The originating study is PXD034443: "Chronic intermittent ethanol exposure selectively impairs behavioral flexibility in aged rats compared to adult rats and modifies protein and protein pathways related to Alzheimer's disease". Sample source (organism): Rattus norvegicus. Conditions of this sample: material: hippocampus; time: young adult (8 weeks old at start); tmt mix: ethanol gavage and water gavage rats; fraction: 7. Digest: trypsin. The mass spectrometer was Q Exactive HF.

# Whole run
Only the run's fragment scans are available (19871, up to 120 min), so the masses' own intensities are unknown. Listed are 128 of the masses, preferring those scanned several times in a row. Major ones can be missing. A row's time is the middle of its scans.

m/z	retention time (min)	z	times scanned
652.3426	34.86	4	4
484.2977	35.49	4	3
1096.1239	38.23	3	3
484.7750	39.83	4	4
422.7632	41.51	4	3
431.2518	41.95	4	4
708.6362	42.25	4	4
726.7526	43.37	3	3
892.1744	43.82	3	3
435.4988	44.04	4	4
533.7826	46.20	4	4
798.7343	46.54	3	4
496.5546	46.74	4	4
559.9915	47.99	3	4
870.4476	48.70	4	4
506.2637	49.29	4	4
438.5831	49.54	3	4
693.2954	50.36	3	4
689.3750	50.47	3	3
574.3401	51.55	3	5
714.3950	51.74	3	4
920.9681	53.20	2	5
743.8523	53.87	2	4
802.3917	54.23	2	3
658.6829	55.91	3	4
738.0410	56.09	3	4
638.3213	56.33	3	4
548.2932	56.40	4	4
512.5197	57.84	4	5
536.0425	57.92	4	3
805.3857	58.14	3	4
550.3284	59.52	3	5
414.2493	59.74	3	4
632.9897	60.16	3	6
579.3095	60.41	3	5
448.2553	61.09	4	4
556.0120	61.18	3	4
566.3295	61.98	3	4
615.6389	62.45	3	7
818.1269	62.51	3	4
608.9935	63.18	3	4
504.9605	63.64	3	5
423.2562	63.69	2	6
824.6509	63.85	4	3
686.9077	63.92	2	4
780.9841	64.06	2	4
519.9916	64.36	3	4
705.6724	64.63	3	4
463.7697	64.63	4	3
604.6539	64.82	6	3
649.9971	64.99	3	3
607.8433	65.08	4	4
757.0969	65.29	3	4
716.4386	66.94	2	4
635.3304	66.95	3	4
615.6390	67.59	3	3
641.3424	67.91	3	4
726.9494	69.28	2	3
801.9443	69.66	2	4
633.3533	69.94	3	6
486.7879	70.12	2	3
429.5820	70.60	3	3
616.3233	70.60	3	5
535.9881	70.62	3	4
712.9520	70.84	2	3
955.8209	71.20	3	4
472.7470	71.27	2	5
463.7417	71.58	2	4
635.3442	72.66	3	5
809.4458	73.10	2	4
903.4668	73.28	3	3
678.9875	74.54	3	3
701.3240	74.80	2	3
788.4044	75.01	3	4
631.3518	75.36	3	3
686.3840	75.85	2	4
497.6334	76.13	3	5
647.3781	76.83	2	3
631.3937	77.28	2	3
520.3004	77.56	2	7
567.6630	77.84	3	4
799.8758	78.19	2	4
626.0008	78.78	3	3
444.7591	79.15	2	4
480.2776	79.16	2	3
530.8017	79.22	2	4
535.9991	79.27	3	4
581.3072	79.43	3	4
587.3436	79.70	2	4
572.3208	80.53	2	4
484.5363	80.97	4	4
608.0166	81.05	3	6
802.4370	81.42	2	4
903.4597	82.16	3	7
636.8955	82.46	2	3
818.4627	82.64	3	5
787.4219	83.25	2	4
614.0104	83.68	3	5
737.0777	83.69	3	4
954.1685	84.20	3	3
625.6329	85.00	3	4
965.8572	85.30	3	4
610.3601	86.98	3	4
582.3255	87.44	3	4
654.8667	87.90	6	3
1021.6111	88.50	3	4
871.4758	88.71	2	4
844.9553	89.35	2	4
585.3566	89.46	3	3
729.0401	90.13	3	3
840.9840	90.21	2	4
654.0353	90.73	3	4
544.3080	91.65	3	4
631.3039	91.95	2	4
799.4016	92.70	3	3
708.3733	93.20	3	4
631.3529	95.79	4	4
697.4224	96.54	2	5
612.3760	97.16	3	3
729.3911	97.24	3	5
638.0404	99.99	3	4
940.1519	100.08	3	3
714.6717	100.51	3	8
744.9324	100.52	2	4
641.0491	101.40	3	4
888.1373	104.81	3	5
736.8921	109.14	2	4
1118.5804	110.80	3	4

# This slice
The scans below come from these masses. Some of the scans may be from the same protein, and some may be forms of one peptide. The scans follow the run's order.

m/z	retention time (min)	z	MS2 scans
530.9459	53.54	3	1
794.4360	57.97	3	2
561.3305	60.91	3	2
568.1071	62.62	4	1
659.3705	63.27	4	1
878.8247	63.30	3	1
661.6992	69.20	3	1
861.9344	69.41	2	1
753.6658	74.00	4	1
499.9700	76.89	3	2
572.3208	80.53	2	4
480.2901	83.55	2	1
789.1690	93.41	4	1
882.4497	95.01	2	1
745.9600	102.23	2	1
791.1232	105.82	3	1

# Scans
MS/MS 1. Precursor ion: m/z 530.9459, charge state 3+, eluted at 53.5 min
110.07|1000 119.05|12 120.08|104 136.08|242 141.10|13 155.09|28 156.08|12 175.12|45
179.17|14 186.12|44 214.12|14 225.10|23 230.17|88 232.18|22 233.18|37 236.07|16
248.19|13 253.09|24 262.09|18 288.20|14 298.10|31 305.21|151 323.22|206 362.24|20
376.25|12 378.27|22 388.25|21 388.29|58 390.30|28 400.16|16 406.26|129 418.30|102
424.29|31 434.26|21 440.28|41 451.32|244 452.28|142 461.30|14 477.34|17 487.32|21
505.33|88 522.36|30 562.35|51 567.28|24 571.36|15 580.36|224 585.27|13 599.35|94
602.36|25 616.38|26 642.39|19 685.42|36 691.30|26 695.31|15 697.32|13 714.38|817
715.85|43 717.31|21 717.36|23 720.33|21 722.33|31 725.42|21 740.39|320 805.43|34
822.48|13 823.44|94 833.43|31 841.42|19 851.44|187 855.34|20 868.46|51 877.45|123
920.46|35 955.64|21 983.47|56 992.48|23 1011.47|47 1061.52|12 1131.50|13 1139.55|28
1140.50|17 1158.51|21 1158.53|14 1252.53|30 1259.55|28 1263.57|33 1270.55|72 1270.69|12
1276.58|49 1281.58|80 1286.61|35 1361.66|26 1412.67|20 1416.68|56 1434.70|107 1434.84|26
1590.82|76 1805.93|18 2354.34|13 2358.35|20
Rank 1: [+304.2071]-FFDHC[+57.0215]EK[+304.2071], probability 99%
From: Multiple inositol polyphosphate phosphatase 1 (Minpp1, O35217)
Fragment assignments:
110.07: imm. H
120.08: imm. F
225.10: DH-CO internal
253.09: DH internal
298.10: HC[+57.0215] internal
305.21: tag ion
400.16: FDH internal
424.29: a1
451.32: y1
452.28: b1
562.35: y2-H2O
571.36: a2
580.36: y2
599.35: b2
714.38: b3
740.39: y3
823.44: a4
833.43: b4-H2O
851.44: b4
877.45: y4
983.47: a5
992.48: y5
1011.47: b5
1139.55: y6
1140.50: b6
1590.82: p

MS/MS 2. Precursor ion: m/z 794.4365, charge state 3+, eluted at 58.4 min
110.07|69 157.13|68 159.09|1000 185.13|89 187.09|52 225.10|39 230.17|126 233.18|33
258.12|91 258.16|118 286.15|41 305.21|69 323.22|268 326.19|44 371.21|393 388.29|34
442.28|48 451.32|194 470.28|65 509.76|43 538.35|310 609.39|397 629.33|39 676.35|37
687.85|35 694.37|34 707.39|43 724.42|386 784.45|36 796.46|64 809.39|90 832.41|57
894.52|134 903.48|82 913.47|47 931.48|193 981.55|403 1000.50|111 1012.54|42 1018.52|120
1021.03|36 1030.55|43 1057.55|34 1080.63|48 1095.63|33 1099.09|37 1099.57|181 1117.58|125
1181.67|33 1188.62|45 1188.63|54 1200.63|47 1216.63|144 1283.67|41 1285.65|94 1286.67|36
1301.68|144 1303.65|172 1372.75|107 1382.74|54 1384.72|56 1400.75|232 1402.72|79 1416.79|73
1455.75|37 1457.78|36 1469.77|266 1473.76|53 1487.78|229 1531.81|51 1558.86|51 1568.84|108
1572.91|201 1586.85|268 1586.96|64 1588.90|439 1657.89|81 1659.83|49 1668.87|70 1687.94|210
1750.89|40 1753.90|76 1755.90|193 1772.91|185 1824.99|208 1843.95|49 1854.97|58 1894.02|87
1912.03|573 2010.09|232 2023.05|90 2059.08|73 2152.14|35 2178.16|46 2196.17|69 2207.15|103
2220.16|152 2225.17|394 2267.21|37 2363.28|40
Rank 1: [+304.2071]-LAWVSHDSTVSVADASK[+304.2071], probability 99%
From: Actin-related protein 2/3 complex subunit 1A (Arpc1a, Q99PD4)
Fragment assignments:
110.07: imm. H
159.09: imm. W
305.21: tag ion
451.32: y1
538.35: y2
609.39: y3
707.39: y4-NH3
724.42: y4
894.52: y6
913.47: b15-H2O(2+)
981.55: y7
1080.63: y8
1181.67: y9
1200.63: b8
1283.67: b9-H2O
1301.68: b9
1372.75: a10
1382.74: b10-H2O
1400.75: b10
1469.77: b11-H2O
1487.78: b11
1558.86: a12
1568.84: b12-H2O
1586.85: b12
1657.89: b13
1772.91: b14
1843.95: b15

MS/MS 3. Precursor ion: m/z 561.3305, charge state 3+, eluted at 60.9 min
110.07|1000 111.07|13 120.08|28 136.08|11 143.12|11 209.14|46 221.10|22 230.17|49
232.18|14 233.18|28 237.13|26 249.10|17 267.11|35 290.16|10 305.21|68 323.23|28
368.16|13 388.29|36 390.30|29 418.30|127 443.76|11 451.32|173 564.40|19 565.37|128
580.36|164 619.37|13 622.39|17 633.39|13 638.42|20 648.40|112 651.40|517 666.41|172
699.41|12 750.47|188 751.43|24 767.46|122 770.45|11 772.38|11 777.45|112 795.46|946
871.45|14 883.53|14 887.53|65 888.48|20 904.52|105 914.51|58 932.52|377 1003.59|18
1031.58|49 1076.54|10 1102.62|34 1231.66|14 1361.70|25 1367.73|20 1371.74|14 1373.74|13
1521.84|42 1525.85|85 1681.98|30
Rank 1: [+304.2071]-LFTEHVAEK[+304.2071], probability 99%
From: CDK2-associated and cullin domain-containing protein 1 (Cacul1, Q5XI53)
Fragment assignments:
110.07: imm. H
120.08: imm. F
209.14: HV-CO internal
237.13: HV internal
249.10: EH-H2O internal
267.11: EH internal
305.21: tag ion
368.16: TEH internal
390.30: a1
418.30: b1
451.32: y1
565.37: b2
580.36: y2
633.39: y3-H2O
638.42: a3
648.40: b3-H2O
651.40: y3
666.41: b3
750.47: y4
767.46: a4
777.45: b4-H2O
795.46: b4
887.53: y5
904.52: a5
914.51: b5-H2O
932.52: b5
1003.59: a6
1031.58: b6
1102.62: b7
1231.66: b8
1681.98: p

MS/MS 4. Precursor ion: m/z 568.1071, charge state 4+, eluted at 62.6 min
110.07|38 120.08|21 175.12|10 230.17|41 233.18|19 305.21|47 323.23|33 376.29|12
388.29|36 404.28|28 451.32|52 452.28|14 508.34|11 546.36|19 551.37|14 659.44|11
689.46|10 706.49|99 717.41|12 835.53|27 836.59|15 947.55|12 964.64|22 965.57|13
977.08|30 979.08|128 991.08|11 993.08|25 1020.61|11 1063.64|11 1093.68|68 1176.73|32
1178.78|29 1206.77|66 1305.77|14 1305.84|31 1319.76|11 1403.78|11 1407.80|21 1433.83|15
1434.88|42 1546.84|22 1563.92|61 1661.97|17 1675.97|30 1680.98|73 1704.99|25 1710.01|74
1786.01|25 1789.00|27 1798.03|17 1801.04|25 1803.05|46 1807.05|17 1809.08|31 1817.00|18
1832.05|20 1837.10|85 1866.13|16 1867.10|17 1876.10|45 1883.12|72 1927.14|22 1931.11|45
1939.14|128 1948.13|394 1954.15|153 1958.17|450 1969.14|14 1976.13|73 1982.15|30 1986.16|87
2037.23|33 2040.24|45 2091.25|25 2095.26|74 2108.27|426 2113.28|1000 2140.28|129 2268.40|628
Rank 1: [+304.2071]-VK[+304.2071]QELVEEVRK[+304.2071], probability 90%
From: Vasodilator-stimulated phosphoprotein (Vasp, F7EWC1)
Fragment assignments:
305.21: tag ion
376.29: a1
404.28: b1
451.32: y1
689.46: y3-NH3
706.49: y3
717.41: y9(2+)
835.53: y4
836.59: b2
947.55: y5-NH3
964.64: b3
1063.64: y6
1093.68: b4
1176.73: y7
1178.78: a5
1206.77: b5
1305.77: y8
1305.84: b6
1433.83: y9
1434.88: b7
1563.92: b8
1866.13: y10

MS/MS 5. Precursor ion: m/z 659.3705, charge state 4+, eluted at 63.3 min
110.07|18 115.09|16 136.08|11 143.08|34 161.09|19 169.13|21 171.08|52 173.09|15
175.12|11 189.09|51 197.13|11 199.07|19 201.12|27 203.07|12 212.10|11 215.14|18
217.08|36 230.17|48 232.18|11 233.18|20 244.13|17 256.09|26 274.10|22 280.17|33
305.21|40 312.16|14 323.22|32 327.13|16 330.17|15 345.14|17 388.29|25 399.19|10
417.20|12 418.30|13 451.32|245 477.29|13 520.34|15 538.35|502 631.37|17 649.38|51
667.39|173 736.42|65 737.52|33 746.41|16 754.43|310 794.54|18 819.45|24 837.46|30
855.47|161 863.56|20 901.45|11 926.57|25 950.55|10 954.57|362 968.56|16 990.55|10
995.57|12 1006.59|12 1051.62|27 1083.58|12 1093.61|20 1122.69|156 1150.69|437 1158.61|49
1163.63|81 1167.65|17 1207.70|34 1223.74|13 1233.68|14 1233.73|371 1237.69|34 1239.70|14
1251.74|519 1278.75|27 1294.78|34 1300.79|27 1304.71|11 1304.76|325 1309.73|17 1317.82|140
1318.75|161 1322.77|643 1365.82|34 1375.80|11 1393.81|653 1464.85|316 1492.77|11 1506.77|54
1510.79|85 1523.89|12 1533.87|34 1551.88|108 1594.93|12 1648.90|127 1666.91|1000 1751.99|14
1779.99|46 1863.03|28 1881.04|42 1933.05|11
Rank 1: [+304.2071]-K[+304.2071]GC[+57.0215]PVTAAASDLTSESK[+304.2071], probability 99%
From: Holocytochrome c-type synthase (Hccs, D3ZL85)
Fragment assignments:
115.09: AA-CO internal
143.08: AA internal
161.09: TS-CO internal
169.13: PV-CO internal
171.08: TS-H2O internal
173.09: TA internal
189.09: TS internal
197.13: PV internal
199.07: SE-H2O internal
201.12: VT internal
203.07: SD internal
215.14: LT internal
217.08: SE internal
244.13: TAA internal
256.09: ASD-H2O internal
274.10: ASD internal
305.21: tag ion
312.16: DLT-H2O internal
330.17: DLT internal
345.14: AASD internal
417.20: SDLT internal
451.32: y1
520.34: y2-H2O
538.35: y2
649.38: y3-H2O
667.39: y3
736.42: y4-H2O
737.52: b1
754.43: y4
794.54: b2
837.46: y5-H2O
855.47: y5
926.57: a3
950.55: y6-H2O
954.57: b3
968.56: y6
1051.62: b4
1083.58: y7
1122.69: a5
1150.69: b5
1223.74: a6
1233.73: b6-H2O
1251.74: b6
1294.78: a7
1304.76: b7-H2O
1322.77: b7
1365.82: a8
1375.80: b8-H2O
1393.81: b8
1464.85: b9
1523.89: a10
1533.87: b10-H2O
1551.88: b10
1648.90: b11-H2O
1666.91: b11
1751.99: a12
1779.99: b12
1863.03: b13-H2O
1881.04: b13

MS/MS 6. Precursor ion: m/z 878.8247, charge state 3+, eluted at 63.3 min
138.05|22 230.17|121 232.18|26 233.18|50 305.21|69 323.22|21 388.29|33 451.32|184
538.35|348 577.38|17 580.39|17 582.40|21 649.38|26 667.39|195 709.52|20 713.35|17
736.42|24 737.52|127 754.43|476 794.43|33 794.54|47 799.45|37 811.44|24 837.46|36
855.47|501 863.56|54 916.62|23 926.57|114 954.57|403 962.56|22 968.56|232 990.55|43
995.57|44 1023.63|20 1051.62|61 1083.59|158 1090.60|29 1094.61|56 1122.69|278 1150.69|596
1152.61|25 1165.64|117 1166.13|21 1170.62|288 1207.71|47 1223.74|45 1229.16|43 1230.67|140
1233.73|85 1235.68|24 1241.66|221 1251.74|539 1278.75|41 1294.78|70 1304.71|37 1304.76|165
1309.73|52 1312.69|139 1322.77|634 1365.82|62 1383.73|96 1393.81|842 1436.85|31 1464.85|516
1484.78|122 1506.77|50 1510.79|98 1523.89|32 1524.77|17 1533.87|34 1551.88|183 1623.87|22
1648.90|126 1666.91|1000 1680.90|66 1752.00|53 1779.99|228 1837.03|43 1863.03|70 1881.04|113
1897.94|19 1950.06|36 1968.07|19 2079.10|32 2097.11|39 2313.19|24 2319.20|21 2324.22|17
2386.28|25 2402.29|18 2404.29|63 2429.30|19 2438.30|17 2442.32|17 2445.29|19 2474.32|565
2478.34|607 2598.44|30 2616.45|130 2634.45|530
The same neutral mass as scan 5, in a different charge state and at about the same time. Recurring here: that scan's b13, y1, y2, y3, y4, y5, y6 and y7.
Rank 1: [+304.2071]-K[+304.2071]GC[+57.0215]PVTAAASDLTSESK[+304.2071], probability 99%
From: Holocytochrome c-type synthase (Hccs, D3ZL85)
Fragment assignments:
305.21: tag ion
451.32: y1
538.35: y2
649.38: y3-H2O
667.39: y3
709.52: a1
736.42: y4-H2O
737.52: b1
754.43: y4
794.54: b2
837.46: y5-H2O
855.47: y5
926.57: a3
954.57: b3
968.56: y6
1023.63: a4
1051.62: b4
1083.59: y7
1122.69: a5
1150.69: b5
1152.61: y8-H2O
1170.62: y8
1223.74: a6
1233.73: b6-H2O
1241.66: y9
1251.74: b6
1294.78: a7
1304.76: b7-H2O
1312.69: y10
1322.77: b7
1365.82: a8
1383.73: y11
1393.81: b8
1436.85: a9
1464.85: b9
1484.78: y12
1523.89: a10
1533.87: b10-H2O
1551.88: b10
1648.90: b11-H2O
1666.91: b11
1680.90: y14
1752.00: a12
1779.99: b12
1863.03: b13-H2O
1881.04: b13
1897.94: y16
1950.06: b14-H2O
1968.07: b14
2079.10: b15-H2O
2097.11: b15
2634.45: p

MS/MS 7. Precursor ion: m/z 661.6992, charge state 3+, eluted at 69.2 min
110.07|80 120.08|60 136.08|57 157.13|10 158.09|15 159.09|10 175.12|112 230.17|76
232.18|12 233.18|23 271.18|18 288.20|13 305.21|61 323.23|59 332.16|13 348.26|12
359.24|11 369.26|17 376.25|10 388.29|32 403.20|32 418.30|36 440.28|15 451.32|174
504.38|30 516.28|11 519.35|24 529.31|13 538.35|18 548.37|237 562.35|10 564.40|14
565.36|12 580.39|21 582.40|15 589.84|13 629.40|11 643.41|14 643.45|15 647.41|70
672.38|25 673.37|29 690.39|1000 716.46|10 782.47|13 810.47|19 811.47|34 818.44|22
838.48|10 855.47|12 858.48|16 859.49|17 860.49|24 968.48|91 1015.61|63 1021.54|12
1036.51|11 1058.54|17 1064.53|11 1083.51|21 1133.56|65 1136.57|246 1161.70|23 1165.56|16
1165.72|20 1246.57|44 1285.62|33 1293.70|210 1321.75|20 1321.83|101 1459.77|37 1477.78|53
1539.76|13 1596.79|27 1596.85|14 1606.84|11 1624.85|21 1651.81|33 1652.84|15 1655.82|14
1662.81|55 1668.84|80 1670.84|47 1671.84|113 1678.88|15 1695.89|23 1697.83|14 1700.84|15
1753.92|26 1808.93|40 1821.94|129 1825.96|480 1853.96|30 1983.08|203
Rank 1: [+304.2071]-K[+304.2071]YDYDPSFAIR, probability 99%
From: Protein polybromo-1 (rCG_42310, A6KG07)
Fragment assignments:
120.08: imm. F
136.08: imm. Y
158.09: y1-NH3
175.12: y1
271.18: y2-NH3
288.20: y2
305.21: tag ion
332.16: PSF internal
359.24: y3
369.26: b1(2+)
403.20: PSFA internal
516.28: PSFAI internal
589.84: b4(2+)
672.38: y6-H2O
673.37: y6-NH3
690.39: y6
968.48: y8
1015.61: b3
1083.51: y9
1246.57: y10
1293.70: b5
1459.77: b7-H2O
1477.78: b7
1596.85: a8
1606.84: b8-H2O
1624.85: b8
1678.88: b9-NH3
1695.89: b9
1983.08: p

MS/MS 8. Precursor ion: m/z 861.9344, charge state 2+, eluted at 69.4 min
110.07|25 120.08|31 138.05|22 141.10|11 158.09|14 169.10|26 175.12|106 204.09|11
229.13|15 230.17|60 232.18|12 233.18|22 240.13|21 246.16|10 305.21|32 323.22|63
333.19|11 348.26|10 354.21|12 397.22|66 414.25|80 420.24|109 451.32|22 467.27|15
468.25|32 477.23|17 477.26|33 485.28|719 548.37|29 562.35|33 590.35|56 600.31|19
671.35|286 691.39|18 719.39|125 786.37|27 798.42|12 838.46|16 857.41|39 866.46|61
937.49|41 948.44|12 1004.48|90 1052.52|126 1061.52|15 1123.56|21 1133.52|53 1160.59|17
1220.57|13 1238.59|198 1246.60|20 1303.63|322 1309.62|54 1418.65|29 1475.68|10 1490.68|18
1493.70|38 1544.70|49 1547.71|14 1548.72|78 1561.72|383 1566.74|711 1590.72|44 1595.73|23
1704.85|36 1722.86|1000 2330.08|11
Rank 1: [+304.2071]-DGLEFADADAPAAR, probability 99%
From: ubiquitinyl hydrolase 1 (Otud7a, A0ABK0LYK0)
Fragment assignments:
120.08: imm. F
141.10: AP-CO internal
158.09: y1-NH3
169.10: AP internal
175.12: y1
229.13: y2-NH3
240.13: APA internal
246.16: y2
305.21: tag ion
397.22: y4-NH3
414.25: y4
420.24: b1
468.25: y5-NH3
477.26: b2
485.28: y5
562.35: a3
590.35: b3
600.31: y6
671.35: y7
691.39: a4
719.39: b4
786.37: y8
838.46: a5
857.41: y9
866.46: b5
937.49: b6
1004.48: y10
1052.52: b7
1123.56: b8
1133.52: y11
1220.57: b9-H2O
1238.59: b9
1246.60: y12
1303.63: y13
1309.62: b10
1722.86: p

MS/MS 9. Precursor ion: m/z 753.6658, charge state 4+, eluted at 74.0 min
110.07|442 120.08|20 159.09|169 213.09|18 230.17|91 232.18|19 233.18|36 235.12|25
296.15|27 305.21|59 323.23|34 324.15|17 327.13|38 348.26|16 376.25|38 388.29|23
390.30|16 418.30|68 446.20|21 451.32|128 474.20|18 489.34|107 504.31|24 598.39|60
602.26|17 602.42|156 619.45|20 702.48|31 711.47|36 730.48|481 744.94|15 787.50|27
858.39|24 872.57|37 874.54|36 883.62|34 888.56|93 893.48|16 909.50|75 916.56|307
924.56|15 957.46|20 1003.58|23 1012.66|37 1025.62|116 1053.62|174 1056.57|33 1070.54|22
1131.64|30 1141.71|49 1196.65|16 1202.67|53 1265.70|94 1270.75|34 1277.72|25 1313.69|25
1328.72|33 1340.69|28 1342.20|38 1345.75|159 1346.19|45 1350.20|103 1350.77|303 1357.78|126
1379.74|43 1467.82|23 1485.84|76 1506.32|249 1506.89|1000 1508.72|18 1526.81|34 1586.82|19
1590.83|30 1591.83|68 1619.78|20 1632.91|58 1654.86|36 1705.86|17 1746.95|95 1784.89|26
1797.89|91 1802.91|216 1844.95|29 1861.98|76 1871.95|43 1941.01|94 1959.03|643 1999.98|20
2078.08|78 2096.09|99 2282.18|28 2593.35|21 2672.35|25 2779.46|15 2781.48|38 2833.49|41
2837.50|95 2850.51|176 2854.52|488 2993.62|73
Rank 1: [+304.2071]-LALQWHPDNFQSEEEK[+304.2071]K[+304.2071], probability 99%
From: DnaJ homolog subfamily C member 3 (Dnajc3, Q9R0T3)
Fragment assignments:
110.07: imm. H
120.08: imm. F
159.09: imm. W
213.09: PD internal
235.12: HP internal
296.15: WH-CO internal
305.21: tag ion
324.15: WH internal
327.13: PDN internal
390.30: a1
418.30: b1
451.32: y1
474.20: PDNF internal
489.34: b2
602.26: PDNFQ internal
602.42: b3
702.48: a4
730.48: b4
883.62: y2
888.56: a5
916.56: b5
1012.66: y3
1025.62: a6
1053.62: b6
1141.71: y4
1265.70: b8
1270.75: y5
1357.78: y6
1379.74: b9
1467.82: y7-H2O
1485.84: y7
1506.32: p(2+)
1526.81: b10
1632.91: y8
1654.86: b11
1746.95: y9
1844.95: y10-NH3
1861.98: y10
1941.01: y11-H2O
1959.03: y11
1999.98: b14
2078.08: y12-H2O
2096.09: y12
2282.18: y13
Looks chimeric with: [+304.2071]-AQEYIFK[+304.2071] (2+), giving b2 504.31, y2 598.39, y3 711.47, y4 874.54, b5 909.50, y5 1003.58, b6 1056.57, y6 1131.64

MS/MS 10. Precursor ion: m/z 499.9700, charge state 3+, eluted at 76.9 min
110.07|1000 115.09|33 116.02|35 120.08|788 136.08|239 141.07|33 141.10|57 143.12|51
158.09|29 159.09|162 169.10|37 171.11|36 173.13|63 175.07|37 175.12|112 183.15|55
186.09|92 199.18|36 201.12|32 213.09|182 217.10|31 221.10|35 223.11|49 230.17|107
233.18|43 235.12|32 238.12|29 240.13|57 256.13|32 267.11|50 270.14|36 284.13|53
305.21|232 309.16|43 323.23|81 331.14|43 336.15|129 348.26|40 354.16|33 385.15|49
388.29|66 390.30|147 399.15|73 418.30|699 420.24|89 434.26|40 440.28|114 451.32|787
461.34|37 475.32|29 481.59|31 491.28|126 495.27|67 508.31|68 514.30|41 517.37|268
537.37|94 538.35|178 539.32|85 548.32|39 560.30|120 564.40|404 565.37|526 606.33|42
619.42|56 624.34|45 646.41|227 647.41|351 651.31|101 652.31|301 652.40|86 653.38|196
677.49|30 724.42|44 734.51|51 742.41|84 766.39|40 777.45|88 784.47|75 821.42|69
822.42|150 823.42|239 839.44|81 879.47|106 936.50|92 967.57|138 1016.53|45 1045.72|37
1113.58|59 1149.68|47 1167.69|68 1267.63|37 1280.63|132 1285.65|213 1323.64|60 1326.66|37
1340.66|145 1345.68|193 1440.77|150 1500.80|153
Rank 1: [+304.2071]-DAC[+57.0215]LGIIK[+304.2071], probability 90%
From: Ubiquitin-protein ligase E3C (Ube3c, D3ZHB7)
Fragment assignments:
305.21: tag ion
420.24: b1
451.32: y1
491.28: b2
564.40: y2
651.31: b3
677.49: y3
734.51: y4
821.42: b5

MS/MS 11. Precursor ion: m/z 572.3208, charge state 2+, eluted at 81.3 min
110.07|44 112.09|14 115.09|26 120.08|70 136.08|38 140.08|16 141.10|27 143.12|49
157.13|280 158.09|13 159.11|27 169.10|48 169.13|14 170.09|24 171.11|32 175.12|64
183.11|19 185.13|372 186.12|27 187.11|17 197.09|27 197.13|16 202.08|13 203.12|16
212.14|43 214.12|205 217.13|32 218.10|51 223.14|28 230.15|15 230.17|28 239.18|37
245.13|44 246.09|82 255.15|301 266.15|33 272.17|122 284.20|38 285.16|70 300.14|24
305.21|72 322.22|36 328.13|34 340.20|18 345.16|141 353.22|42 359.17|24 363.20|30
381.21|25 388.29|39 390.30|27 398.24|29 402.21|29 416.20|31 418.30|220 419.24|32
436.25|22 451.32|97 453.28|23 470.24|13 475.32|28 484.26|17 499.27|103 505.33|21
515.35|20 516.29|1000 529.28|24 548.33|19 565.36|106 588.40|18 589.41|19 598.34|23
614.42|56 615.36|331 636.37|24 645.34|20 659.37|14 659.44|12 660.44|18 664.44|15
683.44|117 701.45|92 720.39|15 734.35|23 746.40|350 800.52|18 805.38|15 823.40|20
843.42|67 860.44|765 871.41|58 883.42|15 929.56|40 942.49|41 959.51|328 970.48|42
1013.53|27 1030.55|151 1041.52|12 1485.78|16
Rank 1: not identified

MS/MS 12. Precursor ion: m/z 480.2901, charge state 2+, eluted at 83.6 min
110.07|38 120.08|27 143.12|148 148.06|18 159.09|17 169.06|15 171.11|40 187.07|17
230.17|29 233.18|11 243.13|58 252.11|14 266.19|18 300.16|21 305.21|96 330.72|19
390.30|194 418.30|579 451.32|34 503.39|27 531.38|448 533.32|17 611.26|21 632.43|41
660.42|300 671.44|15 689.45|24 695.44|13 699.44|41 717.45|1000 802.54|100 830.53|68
Rank 1: unassigned

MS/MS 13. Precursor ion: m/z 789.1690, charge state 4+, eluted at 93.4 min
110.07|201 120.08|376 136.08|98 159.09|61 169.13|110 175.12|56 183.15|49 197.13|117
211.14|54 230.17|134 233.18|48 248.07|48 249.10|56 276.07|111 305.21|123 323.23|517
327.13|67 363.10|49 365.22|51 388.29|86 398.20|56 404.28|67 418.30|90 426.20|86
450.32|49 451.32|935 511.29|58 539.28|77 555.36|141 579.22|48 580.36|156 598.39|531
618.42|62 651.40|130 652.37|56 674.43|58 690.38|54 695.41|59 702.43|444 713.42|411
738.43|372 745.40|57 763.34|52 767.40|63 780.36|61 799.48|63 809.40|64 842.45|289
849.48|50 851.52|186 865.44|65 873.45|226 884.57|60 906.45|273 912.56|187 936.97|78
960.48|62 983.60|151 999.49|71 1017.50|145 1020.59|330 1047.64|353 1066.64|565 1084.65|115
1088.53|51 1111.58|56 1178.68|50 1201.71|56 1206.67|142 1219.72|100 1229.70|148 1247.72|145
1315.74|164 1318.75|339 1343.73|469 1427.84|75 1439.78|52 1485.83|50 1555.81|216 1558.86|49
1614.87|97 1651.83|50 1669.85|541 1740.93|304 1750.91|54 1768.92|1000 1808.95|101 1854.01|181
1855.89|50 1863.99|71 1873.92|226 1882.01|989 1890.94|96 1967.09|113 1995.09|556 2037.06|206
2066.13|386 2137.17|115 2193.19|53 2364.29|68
Rank 1: [+304.2071]-STVLSLDWHPN[+0.9840]NVLLAAGSC[+57.0215]DFK[+304.2071], probability 75%; else [+304.2071]-STVLSLDWHPNN[+0.9840]VLLAAGSC[+57.0215]DFK[+304.2071], probability 25%
The fragments leave the site open.
From: Actin-related protein 2/3 complex subunit 1A (Arpc1a, Q99PD4) (or a close relative)
Fragment assignments under the best match:
110.07: imm. H
120.08: imm. F
159.09: imm. W
248.07: SC[+57.0215] internal
276.07: C[+57.0215]D internal
305.21: tag ion
327.13: PN[+0.9840]N internal
363.10: SC[+57.0215]D internal
426.20: PN[+0.9840]NV internal
451.32: y1
539.28: PN[+0.9840]NVL internal
598.39: y2
652.37: PN[+0.9840]NVLL internal
695.41: y3-H2O
713.42: y3
873.45: y4
960.48: y5
999.49: y6-H2O
1017.50: y6
1020.59: b7
1088.53: y7
1178.68: a8
1206.67: b8
1315.74: a9
1343.73: b9
1555.81: b11
1651.83: b12-H2O
1669.85: b12
1740.93: a13
1750.91: b13-H2O
1768.92: b13
1854.01: a14
1863.99: b14-H2O
1882.01: b14
1967.09: a15
1995.09: b15
2066.13: b16
2137.17: b17

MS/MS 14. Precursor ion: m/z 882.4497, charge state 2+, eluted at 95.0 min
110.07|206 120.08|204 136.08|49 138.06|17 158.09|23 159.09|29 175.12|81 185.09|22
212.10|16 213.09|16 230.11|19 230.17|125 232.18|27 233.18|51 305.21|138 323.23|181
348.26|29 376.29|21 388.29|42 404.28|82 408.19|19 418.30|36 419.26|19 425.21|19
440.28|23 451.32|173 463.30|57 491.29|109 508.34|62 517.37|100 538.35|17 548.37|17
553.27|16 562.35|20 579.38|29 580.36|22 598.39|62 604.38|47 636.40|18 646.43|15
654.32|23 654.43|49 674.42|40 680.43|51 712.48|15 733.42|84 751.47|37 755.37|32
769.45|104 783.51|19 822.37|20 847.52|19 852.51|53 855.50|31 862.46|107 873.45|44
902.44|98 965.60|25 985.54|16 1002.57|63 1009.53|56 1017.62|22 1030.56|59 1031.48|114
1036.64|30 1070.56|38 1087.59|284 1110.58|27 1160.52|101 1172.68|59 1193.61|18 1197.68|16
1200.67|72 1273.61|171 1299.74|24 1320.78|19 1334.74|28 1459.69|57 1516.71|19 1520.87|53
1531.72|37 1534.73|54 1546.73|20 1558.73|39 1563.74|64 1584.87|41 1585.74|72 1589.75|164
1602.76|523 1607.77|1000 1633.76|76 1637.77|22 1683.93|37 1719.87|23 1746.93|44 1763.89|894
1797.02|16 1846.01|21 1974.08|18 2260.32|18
Rank 1: [+304.2071]-WLEEFTTQYSR, probability 99%
From: Ubiquitin carboxyl-terminal hydrolase 30 (Usp30, D3ZPG5)
Fragment assignments:
120.08: imm. F
136.08: imm. Y
158.09: y1-NH3
159.09: imm. W
175.12: y1
305.21: tag ion
408.19: y3-NH3
425.21: y3
463.30: a1
491.29: b1
553.27: y4
604.38: b2
654.32: y5
733.42: b3
755.37: y6
862.46: b4
873.45: p-H2O(2+)
902.44: y7
1009.53: b5
1031.48: y8
1110.58: b6
1160.52: y9
1193.61: b7-H2O
1273.61: y10
1763.89: p

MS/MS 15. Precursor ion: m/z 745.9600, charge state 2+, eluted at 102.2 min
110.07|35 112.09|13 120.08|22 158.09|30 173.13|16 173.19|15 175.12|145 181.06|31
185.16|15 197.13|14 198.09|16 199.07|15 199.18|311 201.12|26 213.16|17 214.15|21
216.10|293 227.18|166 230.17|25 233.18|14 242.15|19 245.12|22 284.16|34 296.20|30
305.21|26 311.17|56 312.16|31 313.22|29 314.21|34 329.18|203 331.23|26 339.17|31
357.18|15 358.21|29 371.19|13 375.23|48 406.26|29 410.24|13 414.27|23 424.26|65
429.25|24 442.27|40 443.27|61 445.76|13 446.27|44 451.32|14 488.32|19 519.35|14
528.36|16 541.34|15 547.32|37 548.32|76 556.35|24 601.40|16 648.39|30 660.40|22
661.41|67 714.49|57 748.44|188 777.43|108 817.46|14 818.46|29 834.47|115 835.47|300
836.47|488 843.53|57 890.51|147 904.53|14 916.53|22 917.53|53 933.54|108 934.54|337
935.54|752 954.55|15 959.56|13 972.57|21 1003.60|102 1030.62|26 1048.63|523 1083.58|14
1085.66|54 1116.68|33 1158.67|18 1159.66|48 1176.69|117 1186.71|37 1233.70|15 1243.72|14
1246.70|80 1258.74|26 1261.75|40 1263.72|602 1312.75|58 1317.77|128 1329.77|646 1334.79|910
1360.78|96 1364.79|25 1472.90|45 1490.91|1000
Rank 1: [+304.2071]-TLEELILLSR, probability 90%
From: Ubiquitin-protein ligase E3C (Ube3c, D3ZHB7)
Fragment assignments:
112.09: imm. R-NH3
158.09: y1-NH3
175.12: y1
245.12: y2-NH3
305.21: tag ion
358.21: y3-NH3
375.23: y3
406.26: b1
488.32: y4
519.35: b2
601.40: y5
648.39: b3
714.49: y6
777.43: b4
843.53: y7
890.51: b5
972.57: y8
1003.60: b6
1085.66: y9
1116.68: b7
1490.91: p

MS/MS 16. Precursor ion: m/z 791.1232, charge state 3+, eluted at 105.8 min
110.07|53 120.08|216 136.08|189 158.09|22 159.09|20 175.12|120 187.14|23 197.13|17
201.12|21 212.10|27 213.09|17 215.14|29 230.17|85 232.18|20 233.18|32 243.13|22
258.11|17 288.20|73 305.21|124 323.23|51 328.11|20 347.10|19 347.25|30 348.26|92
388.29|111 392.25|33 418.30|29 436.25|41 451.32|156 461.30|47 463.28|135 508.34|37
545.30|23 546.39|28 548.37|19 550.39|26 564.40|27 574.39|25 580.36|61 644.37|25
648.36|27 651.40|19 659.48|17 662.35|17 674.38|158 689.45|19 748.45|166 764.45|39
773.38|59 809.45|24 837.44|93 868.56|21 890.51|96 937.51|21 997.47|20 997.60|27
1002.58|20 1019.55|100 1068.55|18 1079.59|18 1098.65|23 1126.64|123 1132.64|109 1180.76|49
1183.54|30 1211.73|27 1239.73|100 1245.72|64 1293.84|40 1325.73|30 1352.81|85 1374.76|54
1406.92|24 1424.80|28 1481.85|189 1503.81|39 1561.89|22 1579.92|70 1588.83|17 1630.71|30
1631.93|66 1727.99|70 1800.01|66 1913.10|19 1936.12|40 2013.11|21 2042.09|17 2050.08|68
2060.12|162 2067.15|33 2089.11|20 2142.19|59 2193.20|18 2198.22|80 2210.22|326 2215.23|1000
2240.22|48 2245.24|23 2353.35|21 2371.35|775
Rank 1: [+304.2071]-MK[+304.2071]EEIIEVFVQELR, probability 99%
From: Vasodilator-stimulated phosphoprotein (Vasp, F7EWC1)
Fragment assignments:
120.08: imm. F
158.09: y1-NH3
175.12: y1
288.20: y2
305.21: tag ion
436.25: b1
545.30: y4
644.37: y5
868.56: b2
890.51: y7
997.60: b3
1019.55: y8
1098.65: a4
1126.64: b4
1132.64: y9
1211.73: a5
1239.73: b5
1245.72: y10
1352.81: b6
1374.76: y11
1481.85: b7
1503.81: y12
1727.99: b9
1936.12: y13
2067.15: b12-NH3
2371.35: p

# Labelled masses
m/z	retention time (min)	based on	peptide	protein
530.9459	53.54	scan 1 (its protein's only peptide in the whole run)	[+304.2071]-FFDHC[+57.0215]EK[+304.2071]	Minpp1 (rests on one peptide)
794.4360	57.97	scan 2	[+304.2071]-LAWVSHDSTVSVADASK[+304.2071]	Arpc1a
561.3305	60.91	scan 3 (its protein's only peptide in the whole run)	[+304.2071]-LFTEHVAEK[+304.2071]	Cacul1 (rests on one peptide)
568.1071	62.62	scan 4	[+304.2071]-VK[+304.2071]QELVEEVRK[+304.2071]	Vasp
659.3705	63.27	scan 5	[+304.2071]-K[+304.2071]GC[+57.0215]PVTAAASDLTSESK[+304.2071]	Hccs
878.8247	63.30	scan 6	[+304.2071]-K[+304.2071]GC[+57.0215]PVTAAASDLTSESK[+304.2071]	Hccs
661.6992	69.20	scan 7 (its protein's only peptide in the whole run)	[+304.2071]-K[+304.2071]YDYDPSFAIR	Protein polybromo-1 (A6KG07) (rests on one peptide)
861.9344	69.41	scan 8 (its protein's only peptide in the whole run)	[+304.2071]-DGLEFADADAPAAR	Otud7a (rests on one peptide)
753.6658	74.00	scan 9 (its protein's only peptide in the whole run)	[+304.2071]-LALQWHPDNFQSEEEK[+304.2071]K[+304.2071]	Dnajc3 (rests on one peptide)
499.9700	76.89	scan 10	[+304.2071]-DAC[+57.0215]LGIIK[+304.2071]	Ube3c
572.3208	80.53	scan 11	unassigned	-
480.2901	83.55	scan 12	unassigned	-
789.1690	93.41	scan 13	[+304.2071]-STVLSLDWHPN[+0.9840]NVLLAAGSC[+57.0215]DFK[+304.2071] (site uncertain)	Arpc1a (or a close relative)
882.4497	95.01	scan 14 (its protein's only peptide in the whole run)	[+304.2071]-WLEEFTTQYSR	Usp30 (rests on one peptide)
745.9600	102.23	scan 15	[+304.2071]-TLEELILLSR	Ube3c
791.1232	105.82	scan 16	[+304.2071]-MK[+304.2071]EEIIEVFVQELR	Vasp

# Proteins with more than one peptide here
- Scans 2 and 13: 2 peptides of Actin-related protein 2/3 complex subunit 1A (Arpc1a, Q99PD4). These scans cover residues 143-165 and 219-235 of its 370 residues. 1 of the peptides could also come from a close relative.
- Scans 4 and 16: 2 peptides of Vasodilator-stimulated phosphoprotein (Vasp, F7EWC1). These scans cover residues 418-428 and 433-446 of its 451 residues.
- Scans 10 and 15: 2 peptides of Ubiquitin-protein ligase E3C (Ube3c, D3ZHB7). These scans cover residues 538-547 and 551-558 of its 1083 residues.